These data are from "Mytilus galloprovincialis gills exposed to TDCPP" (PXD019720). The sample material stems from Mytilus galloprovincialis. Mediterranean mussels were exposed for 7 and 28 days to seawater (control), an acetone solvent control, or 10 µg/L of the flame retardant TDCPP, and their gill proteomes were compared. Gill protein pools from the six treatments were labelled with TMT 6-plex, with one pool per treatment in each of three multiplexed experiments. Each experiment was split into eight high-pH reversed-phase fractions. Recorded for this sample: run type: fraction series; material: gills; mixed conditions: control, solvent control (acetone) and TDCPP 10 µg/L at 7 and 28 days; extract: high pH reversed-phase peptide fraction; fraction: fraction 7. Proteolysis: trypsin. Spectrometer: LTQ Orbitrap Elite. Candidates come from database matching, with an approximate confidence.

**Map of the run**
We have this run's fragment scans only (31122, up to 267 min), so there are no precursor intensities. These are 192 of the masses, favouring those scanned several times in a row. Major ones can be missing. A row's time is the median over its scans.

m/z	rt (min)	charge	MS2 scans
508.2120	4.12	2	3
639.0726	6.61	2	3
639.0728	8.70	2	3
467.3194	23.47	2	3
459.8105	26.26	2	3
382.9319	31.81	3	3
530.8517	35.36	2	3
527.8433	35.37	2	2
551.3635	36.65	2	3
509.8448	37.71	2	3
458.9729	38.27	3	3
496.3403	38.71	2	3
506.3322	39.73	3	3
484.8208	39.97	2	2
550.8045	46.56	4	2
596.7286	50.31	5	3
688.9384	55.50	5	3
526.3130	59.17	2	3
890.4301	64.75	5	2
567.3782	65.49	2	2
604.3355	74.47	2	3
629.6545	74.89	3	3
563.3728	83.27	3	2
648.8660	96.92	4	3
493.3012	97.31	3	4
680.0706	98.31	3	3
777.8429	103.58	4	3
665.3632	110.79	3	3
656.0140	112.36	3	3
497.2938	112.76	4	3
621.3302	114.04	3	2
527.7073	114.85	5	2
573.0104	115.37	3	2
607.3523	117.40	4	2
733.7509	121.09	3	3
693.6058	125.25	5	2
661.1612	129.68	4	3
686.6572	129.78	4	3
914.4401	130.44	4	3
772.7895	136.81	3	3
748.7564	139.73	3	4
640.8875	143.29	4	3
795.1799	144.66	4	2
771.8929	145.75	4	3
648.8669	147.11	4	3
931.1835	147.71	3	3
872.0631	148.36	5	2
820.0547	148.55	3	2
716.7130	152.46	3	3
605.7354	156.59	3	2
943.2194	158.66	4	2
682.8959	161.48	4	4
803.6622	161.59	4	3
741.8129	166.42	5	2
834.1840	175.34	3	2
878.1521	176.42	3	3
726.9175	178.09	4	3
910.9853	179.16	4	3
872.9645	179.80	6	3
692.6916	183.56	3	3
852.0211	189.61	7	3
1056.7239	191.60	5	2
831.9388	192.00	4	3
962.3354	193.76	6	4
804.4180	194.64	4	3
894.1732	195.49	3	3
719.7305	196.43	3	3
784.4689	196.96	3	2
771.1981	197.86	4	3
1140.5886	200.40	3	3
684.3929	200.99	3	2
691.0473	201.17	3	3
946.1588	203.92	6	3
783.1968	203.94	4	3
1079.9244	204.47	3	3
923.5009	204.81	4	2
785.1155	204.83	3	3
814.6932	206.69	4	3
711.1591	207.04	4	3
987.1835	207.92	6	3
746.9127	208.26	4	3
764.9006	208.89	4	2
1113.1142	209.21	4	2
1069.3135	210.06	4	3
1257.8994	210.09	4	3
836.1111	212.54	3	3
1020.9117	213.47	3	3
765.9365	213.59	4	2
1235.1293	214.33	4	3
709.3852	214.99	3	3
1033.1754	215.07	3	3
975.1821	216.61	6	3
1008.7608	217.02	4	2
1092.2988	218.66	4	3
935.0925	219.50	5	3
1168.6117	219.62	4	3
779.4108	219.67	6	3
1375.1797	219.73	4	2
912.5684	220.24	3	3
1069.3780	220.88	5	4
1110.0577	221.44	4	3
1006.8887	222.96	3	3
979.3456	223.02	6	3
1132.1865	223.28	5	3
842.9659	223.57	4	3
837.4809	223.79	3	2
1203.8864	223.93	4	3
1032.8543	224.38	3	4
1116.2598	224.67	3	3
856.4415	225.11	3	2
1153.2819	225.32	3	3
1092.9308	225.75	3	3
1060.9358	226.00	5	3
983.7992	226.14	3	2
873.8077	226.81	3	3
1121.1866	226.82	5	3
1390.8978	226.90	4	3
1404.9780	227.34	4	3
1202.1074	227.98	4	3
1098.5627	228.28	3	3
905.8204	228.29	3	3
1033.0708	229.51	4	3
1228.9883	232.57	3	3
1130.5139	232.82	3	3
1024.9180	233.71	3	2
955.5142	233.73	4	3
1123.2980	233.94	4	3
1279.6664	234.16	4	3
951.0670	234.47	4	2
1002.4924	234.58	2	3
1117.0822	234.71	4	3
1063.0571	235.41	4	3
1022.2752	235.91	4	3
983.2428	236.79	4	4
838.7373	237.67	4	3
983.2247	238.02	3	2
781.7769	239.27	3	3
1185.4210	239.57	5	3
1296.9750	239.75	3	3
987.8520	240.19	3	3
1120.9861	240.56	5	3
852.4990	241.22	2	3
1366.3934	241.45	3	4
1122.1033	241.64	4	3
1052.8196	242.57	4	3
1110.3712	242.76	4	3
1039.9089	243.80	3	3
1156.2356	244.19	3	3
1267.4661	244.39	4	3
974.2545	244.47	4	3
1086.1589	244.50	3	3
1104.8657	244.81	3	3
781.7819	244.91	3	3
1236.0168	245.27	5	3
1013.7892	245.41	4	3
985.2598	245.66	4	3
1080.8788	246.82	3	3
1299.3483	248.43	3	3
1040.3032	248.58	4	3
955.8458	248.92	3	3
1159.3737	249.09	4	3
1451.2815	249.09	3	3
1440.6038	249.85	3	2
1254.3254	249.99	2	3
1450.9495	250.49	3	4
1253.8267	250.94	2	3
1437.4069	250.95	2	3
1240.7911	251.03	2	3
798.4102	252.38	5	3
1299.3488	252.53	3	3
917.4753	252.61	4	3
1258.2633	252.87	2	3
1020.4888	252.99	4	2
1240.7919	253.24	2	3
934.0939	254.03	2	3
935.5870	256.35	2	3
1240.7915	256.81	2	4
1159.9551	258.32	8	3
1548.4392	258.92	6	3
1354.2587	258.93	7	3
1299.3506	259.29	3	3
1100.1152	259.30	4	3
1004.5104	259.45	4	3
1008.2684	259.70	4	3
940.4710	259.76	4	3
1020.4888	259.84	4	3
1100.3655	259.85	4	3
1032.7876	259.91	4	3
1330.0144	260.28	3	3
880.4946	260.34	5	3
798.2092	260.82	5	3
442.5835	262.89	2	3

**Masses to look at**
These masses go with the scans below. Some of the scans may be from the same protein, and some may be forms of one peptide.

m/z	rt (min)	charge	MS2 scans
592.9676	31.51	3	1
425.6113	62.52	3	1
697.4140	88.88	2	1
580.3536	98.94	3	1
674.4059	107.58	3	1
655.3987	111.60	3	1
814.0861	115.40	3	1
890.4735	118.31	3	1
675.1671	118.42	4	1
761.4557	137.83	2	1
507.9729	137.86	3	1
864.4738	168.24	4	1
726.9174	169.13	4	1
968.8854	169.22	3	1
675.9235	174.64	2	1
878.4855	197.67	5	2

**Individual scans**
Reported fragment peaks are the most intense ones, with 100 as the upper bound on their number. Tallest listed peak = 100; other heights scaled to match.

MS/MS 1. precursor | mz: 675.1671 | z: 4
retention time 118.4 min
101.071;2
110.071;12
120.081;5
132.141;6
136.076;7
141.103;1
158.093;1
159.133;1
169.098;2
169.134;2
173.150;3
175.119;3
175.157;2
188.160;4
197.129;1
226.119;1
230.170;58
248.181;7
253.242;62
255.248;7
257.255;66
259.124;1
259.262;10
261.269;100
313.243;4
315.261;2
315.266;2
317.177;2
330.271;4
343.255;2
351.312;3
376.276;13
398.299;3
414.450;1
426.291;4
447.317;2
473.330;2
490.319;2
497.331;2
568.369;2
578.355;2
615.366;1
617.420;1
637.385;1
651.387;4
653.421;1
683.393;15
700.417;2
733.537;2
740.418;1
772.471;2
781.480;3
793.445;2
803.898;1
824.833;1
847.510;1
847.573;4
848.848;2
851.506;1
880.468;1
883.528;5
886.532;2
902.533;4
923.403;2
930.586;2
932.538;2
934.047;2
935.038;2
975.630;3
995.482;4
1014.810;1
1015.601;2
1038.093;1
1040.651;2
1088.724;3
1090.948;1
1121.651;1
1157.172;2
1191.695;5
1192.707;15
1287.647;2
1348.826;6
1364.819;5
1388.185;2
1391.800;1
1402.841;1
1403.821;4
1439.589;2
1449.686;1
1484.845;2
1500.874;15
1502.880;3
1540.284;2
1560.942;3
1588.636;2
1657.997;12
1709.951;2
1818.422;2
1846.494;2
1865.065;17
Peaks accounted for:
  101.071 Q immonium
  120.081 F immonium
  230.170 whole tag
  376.276 y1
  398.299 a2
  426.291 b2
  497.331 b3
  568.369 b4
  683.393 b5
  733.537 y2
  772.471 y9-NH3++
  847.573 y3
  975.630 y4
  1040.651 b6
  1088.724 y5
  1364.819 y7
  1560.942 y9
  1657.997 y10
Ranked matches:
* [TMT6plex]-PVAADK[TMT6plex]PPVFELQNK[TMT6plex]K[TMT6plex] (confidence 0.90)
From: Adenylyl cyclase-associated protein (MGAL_10B040903, A0A8B6D2D4)

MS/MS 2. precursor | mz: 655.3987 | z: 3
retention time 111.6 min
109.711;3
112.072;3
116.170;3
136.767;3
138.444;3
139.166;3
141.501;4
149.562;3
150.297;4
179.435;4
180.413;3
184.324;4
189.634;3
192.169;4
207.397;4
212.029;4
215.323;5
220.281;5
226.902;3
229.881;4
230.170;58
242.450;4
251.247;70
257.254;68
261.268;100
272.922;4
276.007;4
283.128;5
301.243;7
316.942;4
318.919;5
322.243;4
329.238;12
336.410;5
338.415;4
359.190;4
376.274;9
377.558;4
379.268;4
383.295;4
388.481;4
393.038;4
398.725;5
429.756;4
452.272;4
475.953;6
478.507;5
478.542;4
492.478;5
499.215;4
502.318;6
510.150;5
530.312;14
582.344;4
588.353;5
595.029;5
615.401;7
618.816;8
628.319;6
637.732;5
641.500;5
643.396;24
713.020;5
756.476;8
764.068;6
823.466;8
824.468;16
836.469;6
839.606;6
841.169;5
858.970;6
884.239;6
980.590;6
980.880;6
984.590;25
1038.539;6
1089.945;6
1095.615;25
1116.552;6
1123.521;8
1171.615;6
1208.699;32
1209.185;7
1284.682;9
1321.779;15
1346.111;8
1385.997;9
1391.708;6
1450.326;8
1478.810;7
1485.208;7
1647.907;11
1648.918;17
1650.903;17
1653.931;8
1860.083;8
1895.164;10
Peaks accounted for:
  230.170 whole tag
  301.243 a1
  329.238 b1
  376.274 y1
  502.318 a3
  530.312 b3
  615.401 a4
  643.396 b4
  756.476 b5
  980.590 y4
  984.590 b7
  1095.615 y5
  1208.699 y6
  1321.779 y7
Ranked matches:
* [TMT6plex]-VNSIILDSC[Carbamidomethyl]K[TMT6plex]K[TMT6plex] (confidence 0.99)
From: Adenylyl cyclase-associated protein (MGAL_10B040903, A0A8B6D2D4)

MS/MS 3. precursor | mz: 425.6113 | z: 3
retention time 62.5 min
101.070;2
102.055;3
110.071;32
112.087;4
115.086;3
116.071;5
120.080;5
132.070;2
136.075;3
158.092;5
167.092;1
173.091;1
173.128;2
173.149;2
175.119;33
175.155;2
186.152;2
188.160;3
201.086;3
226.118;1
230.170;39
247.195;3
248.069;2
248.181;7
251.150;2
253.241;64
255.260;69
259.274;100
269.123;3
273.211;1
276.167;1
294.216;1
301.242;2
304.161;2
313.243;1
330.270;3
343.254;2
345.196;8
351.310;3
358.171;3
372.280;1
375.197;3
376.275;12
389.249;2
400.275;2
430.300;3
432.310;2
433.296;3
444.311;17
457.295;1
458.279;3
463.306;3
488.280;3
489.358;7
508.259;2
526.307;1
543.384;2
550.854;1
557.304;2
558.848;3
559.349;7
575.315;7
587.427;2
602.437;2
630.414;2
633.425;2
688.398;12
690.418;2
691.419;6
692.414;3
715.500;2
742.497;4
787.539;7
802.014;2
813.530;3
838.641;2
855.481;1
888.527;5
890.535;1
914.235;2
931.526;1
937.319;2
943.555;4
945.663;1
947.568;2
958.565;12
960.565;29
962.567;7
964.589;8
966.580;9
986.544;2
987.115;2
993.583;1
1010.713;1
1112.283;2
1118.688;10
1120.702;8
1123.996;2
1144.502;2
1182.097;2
Peaks accounted for:
  102.055 E immonium
  112.087 R-NH3 immonium
  158.092 y1-NH3
  175.119 y1
  230.170 whole tag
  294.216 b1++
  304.161 y2
  358.171 y3-NH3
  375.197 y3
  488.280 y4
  550.854 b6++
  557.304 y5-H2O
  575.315 y5
  587.427 b1
  688.398 y6
  787.539 b3
Ranked matches:
* [TMT6plex]-K[TMT6plex]ISIAER (confidence 0.90)
From: Coiled-coil domain-containing protein 39 (MGAL_10B087466, A0A8B6DXB5)

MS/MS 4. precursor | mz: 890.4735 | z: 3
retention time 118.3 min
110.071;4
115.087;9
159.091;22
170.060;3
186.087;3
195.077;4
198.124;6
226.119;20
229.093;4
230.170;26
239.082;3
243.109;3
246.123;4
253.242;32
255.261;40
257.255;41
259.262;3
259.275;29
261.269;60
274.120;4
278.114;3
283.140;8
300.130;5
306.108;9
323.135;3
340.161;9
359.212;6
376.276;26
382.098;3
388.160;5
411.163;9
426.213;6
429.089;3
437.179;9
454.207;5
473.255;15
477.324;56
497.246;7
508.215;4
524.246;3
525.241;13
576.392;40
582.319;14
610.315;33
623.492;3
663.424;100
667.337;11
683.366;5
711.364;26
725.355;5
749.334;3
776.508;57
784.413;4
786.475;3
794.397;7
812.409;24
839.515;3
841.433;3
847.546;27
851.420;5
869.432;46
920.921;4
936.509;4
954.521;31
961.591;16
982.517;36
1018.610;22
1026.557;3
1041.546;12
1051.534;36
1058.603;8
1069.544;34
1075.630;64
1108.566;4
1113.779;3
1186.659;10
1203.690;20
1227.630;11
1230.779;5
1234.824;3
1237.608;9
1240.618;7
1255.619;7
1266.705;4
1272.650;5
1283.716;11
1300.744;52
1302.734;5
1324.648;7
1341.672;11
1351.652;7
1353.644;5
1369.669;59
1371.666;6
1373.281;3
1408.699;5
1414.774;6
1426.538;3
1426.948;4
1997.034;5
Peaks accounted for:
  110.071 H immonium
  159.091 W immonium
  186.087 QG internal
  198.124 PQ-CO internal
  226.119 PQ internal
  229.093 GGN internal
  230.170 whole tag
  243.109 QGG internal
  246.123 SW-CO internal
  274.120 SW internal
  283.140 PQG internal
  300.130 GGNA internal
  340.161 HTT internal
  359.212 b1
  376.276 y1
  388.160 SWN internal
  426.213 b6-H2O++
  454.207 NHTT internal
  473.255 b2
  477.324 y2
  525.241 PQGGNA internal
  576.392 y3
  582.319 a3
  610.315 b3
  663.424 y4
  683.366 a4
  711.364 b4
  725.355 b11-NH3++
  776.508 y5
  784.413 a5
  794.397 b5-H2O
  812.409 b5
  841.433 a6
  847.546 y6
  851.420 b6-H2O
  869.432 b6
  954.521 a7
  961.591 y7
  982.517 b7
  1018.610 y8
  1041.546 a8
  1051.534 b8-H2O
  1058.603 y9-NH3
  1069.544 b8
  1075.630 y9
  1186.659 y10-NH3
  1203.690 y10
  1227.630 a9
  1237.608 b9-H2O
  1255.619 b9
  1283.716 y11-NH3
  1300.744 y11
  1341.672 a10
  1351.652 b10-H2O
  1369.669 b10
  1414.774 y12
Ranked matches:
* [TMT6plex]-ENHTTGLSWNPQGGNALSVTK[TMT6plex] (confidence 0.99)
From: Adenylyl cyclase-associated protein (MGAL_10B040903, A0A8B6D2D4)

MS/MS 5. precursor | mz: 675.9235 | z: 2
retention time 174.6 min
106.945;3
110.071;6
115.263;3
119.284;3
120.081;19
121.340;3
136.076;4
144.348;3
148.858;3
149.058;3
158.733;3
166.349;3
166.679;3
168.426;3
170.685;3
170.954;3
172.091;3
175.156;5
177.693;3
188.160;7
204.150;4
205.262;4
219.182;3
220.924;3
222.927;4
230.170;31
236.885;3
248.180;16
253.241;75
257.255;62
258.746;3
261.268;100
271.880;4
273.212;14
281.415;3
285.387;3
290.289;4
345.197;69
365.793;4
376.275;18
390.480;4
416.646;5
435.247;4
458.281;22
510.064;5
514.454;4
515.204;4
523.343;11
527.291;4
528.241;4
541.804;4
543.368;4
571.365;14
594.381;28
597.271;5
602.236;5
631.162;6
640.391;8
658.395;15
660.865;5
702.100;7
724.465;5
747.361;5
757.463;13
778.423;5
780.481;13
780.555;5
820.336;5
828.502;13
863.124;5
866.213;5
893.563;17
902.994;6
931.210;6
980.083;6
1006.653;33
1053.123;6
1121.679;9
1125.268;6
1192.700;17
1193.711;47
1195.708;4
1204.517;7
Peaks accounted for: -
Ranked matches: not identified

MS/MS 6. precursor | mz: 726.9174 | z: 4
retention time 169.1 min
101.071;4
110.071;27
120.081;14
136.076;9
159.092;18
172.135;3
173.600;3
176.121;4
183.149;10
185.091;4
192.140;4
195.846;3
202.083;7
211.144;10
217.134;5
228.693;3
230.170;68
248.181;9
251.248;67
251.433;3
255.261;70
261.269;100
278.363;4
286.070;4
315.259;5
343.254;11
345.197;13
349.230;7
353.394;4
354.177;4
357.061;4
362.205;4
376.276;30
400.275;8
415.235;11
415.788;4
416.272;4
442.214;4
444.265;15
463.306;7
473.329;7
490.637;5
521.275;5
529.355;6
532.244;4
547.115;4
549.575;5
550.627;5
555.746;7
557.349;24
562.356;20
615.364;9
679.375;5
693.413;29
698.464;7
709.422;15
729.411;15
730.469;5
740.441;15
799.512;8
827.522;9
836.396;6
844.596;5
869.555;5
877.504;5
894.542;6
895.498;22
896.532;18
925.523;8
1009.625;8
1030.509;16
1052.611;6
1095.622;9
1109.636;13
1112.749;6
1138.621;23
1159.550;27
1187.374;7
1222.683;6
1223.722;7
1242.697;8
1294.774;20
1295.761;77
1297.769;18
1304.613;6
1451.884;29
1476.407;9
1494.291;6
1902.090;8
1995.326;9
Peaks accounted for:
  101.071 Q immonium
  136.076 Y immonium
  159.092 W immonium
  230.170 whole tag
  315.259 a1
  343.254 b1
  376.276 y1
  400.275 b2
  615.364 b4
  693.413 y4
  729.411 b5
  1030.509 b7
  1159.550 b8
Ranked matches:
* [TMT6plex]-LGSQNWDEILPSTALK[TMT6plex]PGYK[TMT6plex] (confidence 0.90)
From: Allantoate amidinohydrolase (MGAL_10B013407, A0A8B6HRT0)

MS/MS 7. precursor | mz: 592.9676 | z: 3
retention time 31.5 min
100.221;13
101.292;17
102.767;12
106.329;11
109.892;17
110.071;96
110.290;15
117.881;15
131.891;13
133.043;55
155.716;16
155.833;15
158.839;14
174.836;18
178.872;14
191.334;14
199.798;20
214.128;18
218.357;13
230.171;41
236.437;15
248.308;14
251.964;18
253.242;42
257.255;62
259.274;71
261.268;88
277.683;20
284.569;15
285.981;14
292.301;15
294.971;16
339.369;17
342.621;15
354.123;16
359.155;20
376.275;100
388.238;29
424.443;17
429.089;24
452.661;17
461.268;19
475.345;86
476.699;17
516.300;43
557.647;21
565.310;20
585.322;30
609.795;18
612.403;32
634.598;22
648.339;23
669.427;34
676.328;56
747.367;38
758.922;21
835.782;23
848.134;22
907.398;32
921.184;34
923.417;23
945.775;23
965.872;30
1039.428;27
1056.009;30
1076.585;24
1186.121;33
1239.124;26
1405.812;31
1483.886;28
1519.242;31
Peaks accounted for:
  110.071 H immonium
  133.043 C(cam) immonium
  230.171 whole tag
  376.275 y1
  388.238 b2
  475.345 y2
  516.300 b3
  612.403 y3
  648.339 a4
  669.427 y4
  676.328 b4
  747.367 b5
  907.398 b6
Ranked matches:
* [TMT6plex]-SAQC[Carbamidomethyl]AC[Carbamidomethyl]NSGHVK[TMT6plex] (confidence 0.99)
From: Bactericidal permeability increasing protein (H9AXN1)

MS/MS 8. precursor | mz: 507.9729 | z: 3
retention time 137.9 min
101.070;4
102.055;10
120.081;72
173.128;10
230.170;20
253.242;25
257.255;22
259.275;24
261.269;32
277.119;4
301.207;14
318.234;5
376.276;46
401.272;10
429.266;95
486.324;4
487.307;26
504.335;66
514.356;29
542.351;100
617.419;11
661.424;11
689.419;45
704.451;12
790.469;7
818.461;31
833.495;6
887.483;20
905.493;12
Peaks accounted for:
  101.070 Q immonium
  102.055 E immonium
  120.081 F immonium
  230.170 whole tag
  277.119 FE internal
  301.207 b1
  376.276 y1
  401.272 a2
  429.266 b2
  486.324 y2-H2O
  487.307 y2-NH3
  504.335 y2
  514.356 a3
  542.351 b3
  617.419 y3
  661.424 a4
  689.419 b4
  704.451 y4
  790.469 a5
  818.461 b5
  833.495 y5
  887.483 b6-H2O
  905.493 b6
Ranked matches:
* [TMT6plex]-AQLFESLQK[TMT6plex] (confidence 0.99)
From: Adenylyl cyclase-associated protein (MGAL_10B040903, A0A8B6D2D4)

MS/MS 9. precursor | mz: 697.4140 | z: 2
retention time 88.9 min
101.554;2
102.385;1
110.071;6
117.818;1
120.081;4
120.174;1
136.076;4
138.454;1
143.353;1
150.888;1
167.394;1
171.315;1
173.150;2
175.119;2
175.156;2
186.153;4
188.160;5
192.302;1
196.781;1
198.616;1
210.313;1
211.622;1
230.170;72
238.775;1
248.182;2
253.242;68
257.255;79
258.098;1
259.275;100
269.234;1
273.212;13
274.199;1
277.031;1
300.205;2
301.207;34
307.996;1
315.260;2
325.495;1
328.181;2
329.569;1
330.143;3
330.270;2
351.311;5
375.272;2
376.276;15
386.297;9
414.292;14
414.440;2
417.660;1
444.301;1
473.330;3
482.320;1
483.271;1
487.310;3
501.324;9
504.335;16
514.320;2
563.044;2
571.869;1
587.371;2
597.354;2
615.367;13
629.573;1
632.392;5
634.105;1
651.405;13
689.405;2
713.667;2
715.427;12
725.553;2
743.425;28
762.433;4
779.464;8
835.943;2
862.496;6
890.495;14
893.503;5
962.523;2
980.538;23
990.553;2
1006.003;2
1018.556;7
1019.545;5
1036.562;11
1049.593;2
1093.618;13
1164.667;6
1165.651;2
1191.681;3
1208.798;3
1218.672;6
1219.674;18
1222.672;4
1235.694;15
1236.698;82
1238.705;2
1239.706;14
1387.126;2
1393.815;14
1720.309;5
Peaks accounted for:
  120.081 F immonium
  230.170 whole tag
  273.212 a1
  301.207 b1
  330.143 SNQ internal
  376.276 y1
  386.297 a2
  414.292 b2
  473.330 a3
  487.310 y2-NH3
  501.324 b3
  504.335 y2
  587.371 a4
  597.354 b4-H2O
  615.367 b4
  651.405 y3
  715.427 a5
  743.425 b5
  762.433 y4-NH3
  779.464 y4
  862.496 a6
  890.495 b6
  893.503 y5
  962.523 y6-H2O
  980.538 y6
  990.553 a7
  1018.556 b7
  1093.618 y7
  1393.815 precursor
Ranked matches:
* [TMT6plex]-AISNQFQK[TMT6plex] (confidence 0.99)
From: Bactericidal permeability increasing protein (H9AXN1)

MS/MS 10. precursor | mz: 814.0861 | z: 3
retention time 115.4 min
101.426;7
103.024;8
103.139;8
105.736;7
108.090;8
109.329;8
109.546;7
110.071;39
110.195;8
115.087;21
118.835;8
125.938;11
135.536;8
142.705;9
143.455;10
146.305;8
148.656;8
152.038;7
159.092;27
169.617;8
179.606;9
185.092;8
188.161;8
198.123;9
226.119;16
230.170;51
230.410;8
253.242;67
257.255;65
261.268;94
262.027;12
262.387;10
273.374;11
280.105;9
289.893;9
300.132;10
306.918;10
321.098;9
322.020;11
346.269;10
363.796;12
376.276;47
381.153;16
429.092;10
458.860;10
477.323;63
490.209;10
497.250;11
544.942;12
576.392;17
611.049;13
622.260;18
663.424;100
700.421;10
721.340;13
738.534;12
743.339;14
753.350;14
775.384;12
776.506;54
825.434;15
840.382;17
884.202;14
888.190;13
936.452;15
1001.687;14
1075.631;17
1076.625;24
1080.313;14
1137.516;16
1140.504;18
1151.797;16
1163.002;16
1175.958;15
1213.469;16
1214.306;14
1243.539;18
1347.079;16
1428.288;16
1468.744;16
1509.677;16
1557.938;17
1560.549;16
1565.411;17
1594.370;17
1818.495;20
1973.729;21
Relative to scan 4, this peptide measures about 229.16 Da lighter. Recurring here: that scan's y1, y2, y3, y4, y5 and y9. Shifted by that mass: that scan's b3 to 381.153, b7 to 753.350, b8 to 840.382, b10 to 1140.504.
Peaks accounted for:
  110.071 H immonium
  159.092 W immonium
  230.170 whole tag
  300.132 GGNA internal
  376.276 y1
  381.153 b3
  477.323 y2
  576.392 y3
  622.260 b6-H2O
  663.424 y4
  753.350 b7
  776.506 y5
  840.382 b8
  1075.631 y9
  1140.504 b10
Ranked matches:
* ENHTTGLSWNPQGGNALSVTK[TMT6plex] (confidence 0.99)
From: Adenylyl cyclase-associated protein (MGAL_10B040903, A0A8B6D2D4)

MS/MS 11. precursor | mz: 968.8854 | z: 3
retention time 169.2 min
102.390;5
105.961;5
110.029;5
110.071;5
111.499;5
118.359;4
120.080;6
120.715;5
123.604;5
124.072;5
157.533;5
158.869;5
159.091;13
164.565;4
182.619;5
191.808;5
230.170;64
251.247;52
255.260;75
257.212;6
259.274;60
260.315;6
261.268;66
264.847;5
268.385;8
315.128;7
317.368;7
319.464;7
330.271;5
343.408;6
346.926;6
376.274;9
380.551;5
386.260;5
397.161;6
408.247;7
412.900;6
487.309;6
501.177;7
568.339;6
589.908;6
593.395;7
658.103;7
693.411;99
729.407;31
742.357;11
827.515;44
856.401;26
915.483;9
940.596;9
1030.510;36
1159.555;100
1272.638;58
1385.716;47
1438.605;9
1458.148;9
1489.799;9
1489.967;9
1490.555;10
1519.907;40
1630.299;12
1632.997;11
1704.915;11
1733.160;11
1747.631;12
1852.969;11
Same neutral mass as scan 6, at another charge and at about the same time. Shared peaks include that scan's b5, b7, b8, y1 and y4.
Peaks accounted for:
  159.091 W immonium
  230.170 whole tag
  376.274 y1
  487.309 b3
  693.411 y4
  729.407 b5
  827.515 PSTALK[TMT6plex] internal
  915.483 b6
  1030.510 b7
  1159.555 b8
  1272.638 b9
  1385.716 b10
  1519.907 y10
  1632.997 y11
Ranked matches:
* [TMT6plex]-LGSQNWDEILPSTALK[TMT6plex]PGYK[TMT6plex] (confidence 0.90)
From: Allantoate amidinohydrolase (MGAL_10B013407, A0A8B6HRT0)

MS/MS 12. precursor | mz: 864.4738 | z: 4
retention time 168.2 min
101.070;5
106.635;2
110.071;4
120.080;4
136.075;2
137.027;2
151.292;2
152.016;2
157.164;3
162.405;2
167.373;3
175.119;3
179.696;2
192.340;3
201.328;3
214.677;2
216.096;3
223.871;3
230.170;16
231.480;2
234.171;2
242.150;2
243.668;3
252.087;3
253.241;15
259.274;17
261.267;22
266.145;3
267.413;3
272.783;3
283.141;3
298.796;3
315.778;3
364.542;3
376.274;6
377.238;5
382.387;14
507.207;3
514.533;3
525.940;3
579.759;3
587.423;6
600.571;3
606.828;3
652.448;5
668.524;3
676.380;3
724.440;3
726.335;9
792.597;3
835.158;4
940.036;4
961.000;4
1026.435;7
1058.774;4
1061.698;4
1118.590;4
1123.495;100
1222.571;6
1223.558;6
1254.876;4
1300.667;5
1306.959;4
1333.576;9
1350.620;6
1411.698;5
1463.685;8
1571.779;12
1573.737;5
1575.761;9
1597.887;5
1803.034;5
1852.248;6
Peaks accounted for:
  101.070 Q immonium
  120.080 F immonium
  175.119 y1
  230.170 whole tag
  283.141 PGQ internal
  587.423 b1
  726.335 y5
  940.036 b14++
  1026.435 y8
  1123.495 y9
  1222.571 y10
  1333.576 y11-NH3
  1350.620 y11
  1463.685 y12
Ranked matches:
* [TMT6plex]-K[TMT6plex]PGRPAILEADSQGILQVPGQDWSMFR (confidence 0.90)
From: Allantoate amidinohydrolase (MGAL_10B013407, A0A8B6HRT0)

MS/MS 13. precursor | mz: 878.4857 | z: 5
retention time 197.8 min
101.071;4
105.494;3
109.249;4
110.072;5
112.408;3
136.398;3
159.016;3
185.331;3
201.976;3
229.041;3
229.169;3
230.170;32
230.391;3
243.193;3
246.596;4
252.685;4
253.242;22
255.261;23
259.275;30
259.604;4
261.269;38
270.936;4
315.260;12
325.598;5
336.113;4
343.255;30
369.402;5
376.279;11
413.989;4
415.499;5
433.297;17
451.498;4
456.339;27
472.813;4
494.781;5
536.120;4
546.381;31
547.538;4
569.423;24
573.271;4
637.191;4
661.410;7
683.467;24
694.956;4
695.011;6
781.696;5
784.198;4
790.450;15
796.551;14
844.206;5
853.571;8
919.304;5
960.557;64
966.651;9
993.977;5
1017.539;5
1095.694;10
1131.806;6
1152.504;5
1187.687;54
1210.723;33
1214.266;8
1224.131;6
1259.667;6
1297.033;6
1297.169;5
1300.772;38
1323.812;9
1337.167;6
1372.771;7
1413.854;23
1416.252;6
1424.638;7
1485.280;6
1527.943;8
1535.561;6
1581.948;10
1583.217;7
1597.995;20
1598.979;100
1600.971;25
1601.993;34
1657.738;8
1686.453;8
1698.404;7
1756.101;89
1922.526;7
Peaks accounted for: -
Ranked matches: unidentified

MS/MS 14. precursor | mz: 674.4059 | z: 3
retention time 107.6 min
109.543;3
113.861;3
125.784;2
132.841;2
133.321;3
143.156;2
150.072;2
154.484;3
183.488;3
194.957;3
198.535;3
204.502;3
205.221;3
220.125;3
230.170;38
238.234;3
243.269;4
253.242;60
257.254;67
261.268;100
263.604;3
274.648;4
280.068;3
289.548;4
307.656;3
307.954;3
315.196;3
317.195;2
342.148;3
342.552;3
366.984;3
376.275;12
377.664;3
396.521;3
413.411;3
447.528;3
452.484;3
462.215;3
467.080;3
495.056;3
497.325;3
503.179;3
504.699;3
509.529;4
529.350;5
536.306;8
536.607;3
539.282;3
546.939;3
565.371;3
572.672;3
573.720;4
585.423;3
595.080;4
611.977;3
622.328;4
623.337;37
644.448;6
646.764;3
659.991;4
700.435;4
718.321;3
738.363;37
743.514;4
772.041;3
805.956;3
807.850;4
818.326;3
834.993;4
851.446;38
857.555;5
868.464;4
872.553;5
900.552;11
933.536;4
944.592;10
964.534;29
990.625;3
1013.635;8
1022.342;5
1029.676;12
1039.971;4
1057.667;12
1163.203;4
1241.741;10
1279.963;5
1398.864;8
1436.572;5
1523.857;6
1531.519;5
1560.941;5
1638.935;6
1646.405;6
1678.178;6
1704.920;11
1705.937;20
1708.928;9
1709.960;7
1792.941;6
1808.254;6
Peaks accounted for:
  230.170 whole tag
  376.275 y1
  536.306 y2
  623.337 y3
  644.448 b2
  738.363 y4
  743.514 b3
  851.446 y5
  857.555 b4
  944.592 b5
  964.534 y6
  1029.676 a6
  1057.667 b6
  1398.864 b9
Ranked matches:
* [TMT6plex]-GK[TMT6plex]VNSIILDSC[Carbamidomethyl]K[TMT6plex] (confidence 0.99)
From: Adenylyl cyclase-associated protein (MGAL_10B040903, A0A8B6D2D4)

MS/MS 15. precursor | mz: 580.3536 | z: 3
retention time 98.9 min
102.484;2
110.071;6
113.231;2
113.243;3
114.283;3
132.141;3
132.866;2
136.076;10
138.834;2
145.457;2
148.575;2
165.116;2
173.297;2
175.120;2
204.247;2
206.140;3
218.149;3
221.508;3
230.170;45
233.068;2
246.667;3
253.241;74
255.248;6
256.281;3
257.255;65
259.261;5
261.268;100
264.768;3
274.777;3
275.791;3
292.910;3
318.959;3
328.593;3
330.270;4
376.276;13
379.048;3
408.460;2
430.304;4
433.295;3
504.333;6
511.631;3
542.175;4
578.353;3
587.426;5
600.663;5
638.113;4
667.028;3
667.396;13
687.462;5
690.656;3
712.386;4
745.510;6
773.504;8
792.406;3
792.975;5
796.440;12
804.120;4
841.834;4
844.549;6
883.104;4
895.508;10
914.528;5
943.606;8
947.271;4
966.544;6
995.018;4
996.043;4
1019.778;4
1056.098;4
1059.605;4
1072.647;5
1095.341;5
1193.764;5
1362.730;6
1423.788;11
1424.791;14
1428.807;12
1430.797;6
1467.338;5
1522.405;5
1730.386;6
Peaks accounted for:
  136.076 Y immonium
  230.170 whole tag
  376.276 y1
  504.333 y2
  587.426 b1
  667.396 y3
  745.510 a2
  773.504 b2
  796.440 y4
  844.549 b3
  895.508 y5
  943.606 b4
  966.544 y6
  1072.647 b5
Ranked matches:
* [TMT6plex]-K[TMT6plex]WAVEYQK[TMT6plex] (confidence 0.99)
From: Adenylyl cyclase-associated protein (MGAL_10B040903, A0A8B6D2D4)

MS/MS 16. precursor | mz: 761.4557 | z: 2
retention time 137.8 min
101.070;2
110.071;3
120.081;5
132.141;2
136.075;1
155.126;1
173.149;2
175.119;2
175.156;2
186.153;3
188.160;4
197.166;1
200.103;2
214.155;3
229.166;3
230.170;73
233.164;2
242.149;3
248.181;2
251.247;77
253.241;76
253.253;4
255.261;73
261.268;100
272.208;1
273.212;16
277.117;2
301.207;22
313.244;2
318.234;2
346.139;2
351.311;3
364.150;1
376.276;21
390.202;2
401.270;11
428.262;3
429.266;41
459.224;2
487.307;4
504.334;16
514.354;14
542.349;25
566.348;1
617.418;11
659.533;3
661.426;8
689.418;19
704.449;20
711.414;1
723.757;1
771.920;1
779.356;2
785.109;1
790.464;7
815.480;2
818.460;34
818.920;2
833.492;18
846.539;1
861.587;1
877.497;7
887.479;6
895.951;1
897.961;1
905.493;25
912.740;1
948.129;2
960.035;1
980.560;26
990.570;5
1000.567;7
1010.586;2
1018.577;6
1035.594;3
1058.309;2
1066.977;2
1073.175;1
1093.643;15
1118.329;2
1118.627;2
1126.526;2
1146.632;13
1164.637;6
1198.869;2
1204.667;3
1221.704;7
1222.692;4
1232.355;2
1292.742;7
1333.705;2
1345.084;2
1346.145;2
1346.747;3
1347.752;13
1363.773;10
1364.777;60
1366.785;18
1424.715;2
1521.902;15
Same neutral mass as scan 8, at another charge and at about the same time. Shared peaks include that scan's b4, b5, b6, y1, y2, y3, y4 and y5.
Peaks accounted for:
  101.070 Q immonium
  120.081 F immonium
  230.170 whole tag
  273.212 a1
  301.207 b1
  346.139 FES-H2O internal
  364.150 FES internal
  376.276 y1
  390.202 LFE internal
  401.270 a2
  429.266 b2
  487.307 y2-NH3
  504.334 y2
  514.354 a3
  542.349 b3
  617.418 y3
  661.426 a4
  689.418 b4
  704.449 y4
  790.464 a5
  815.480 y5-H2O
  818.460 b5
  833.492 y5
  877.497 a6
  887.479 b6-H2O
  905.493 b6
  980.560 y6
  1000.567 b7-H2O
  1018.577 b7
  1093.643 y7
  1146.632 b8
  1204.667 y8-NH3
  1221.704 y8
  1521.902 precursor
Ranked matches:
* [TMT6plex]-AQLFESLQK[TMT6plex] (confidence 0.99)
From: Adenylyl cyclase-associated protein (MGAL_10B040903, A0A8B6D2D4)

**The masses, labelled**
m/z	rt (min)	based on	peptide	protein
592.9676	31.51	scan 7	[TMT6plex]-SAQC[Carbamidomethyl]AC[Carbamidomethyl]NSGHVK[TMT6plex]	Bactericidal permeability increasing protein (H9AXN1)
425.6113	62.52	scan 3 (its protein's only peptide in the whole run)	[TMT6plex]-K[TMT6plex]ISIAER	Coiled-coil domain-containing protein 39 (A0A8B6DXB5) (rests on one peptide)
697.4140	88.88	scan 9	[TMT6plex]-AISNQFQK[TMT6plex]	Bactericidal permeability increasing protein (H9AXN1)
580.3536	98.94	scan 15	[TMT6plex]-K[TMT6plex]WAVEYQK[TMT6plex]	Adenylyl cyclase-associated protein (A0A8B6D2D4)
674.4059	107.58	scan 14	[TMT6plex]-GK[TMT6plex]VNSIILDSC[Carbamidomethyl]K[TMT6plex]	Adenylyl cyclase-associated protein (A0A8B6D2D4)
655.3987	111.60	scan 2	[TMT6plex]-VNSIILDSC[Carbamidomethyl]K[TMT6plex]K[TMT6plex]	Adenylyl cyclase-associated protein (A0A8B6D2D4)
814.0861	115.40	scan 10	ENHTTGLSWNPQGGNALSVTK[TMT6plex]	Adenylyl cyclase-associated protein (A0A8B6D2D4)
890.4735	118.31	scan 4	[TMT6plex]-ENHTTGLSWNPQGGNALSVTK[TMT6plex]	Adenylyl cyclase-associated protein (A0A8B6D2D4)
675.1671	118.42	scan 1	[TMT6plex]-PVAADK[TMT6plex]PPVFELQNK[TMT6plex]K[TMT6plex]	Adenylyl cyclase-associated protein (A0A8B6D2D4)
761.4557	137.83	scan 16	[TMT6plex]-AQLFESLQK[TMT6plex]	Adenylyl cyclase-associated protein (A0A8B6D2D4)
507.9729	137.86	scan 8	[TMT6plex]-AQLFESLQK[TMT6plex]	Adenylyl cyclase-associated protein (A0A8B6D2D4)
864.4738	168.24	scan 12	[TMT6plex]-K[TMT6plex]PGRPAILEADSQGILQVPGQDWSMFR	Allantoate amidinohydrolase (A0A8B6HRT0)
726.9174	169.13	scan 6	[TMT6plex]-LGSQNWDEILPSTALK[TMT6plex]PGYK[TMT6plex]	Allantoate amidinohydrolase (A0A8B6HRT0)
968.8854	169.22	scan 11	[TMT6plex]-LGSQNWDEILPSTALK[TMT6plex]PGYK[TMT6plex]	Allantoate amidinohydrolase (A0A8B6HRT0)
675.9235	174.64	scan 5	unknown	-
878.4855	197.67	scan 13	unknown	-

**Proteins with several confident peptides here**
- Scans 1, 2, 4, 8, 10, 14, 15 and 16: 6 peptides of Adenylyl cyclase-associated protein (MGAL_10B040903, A0A8B6D2D4). These scans cover residues 102-122, 163-171, 227-249 and 279-291 of its 388 residues.
- Scans 6, 11 and 12: 2 peptides of Allantoate amidinohydrolase (MGAL_10B013407, A0A8B6HRT0). These scans cover residues 104-123 and 216-242 of its 349 residues.
- Scans 7 and 9: 2 peptides of Bactericidal permeability increasing protein (H9AXN1). These scans cover residues 148-159 and 180-187 of its 494 residues.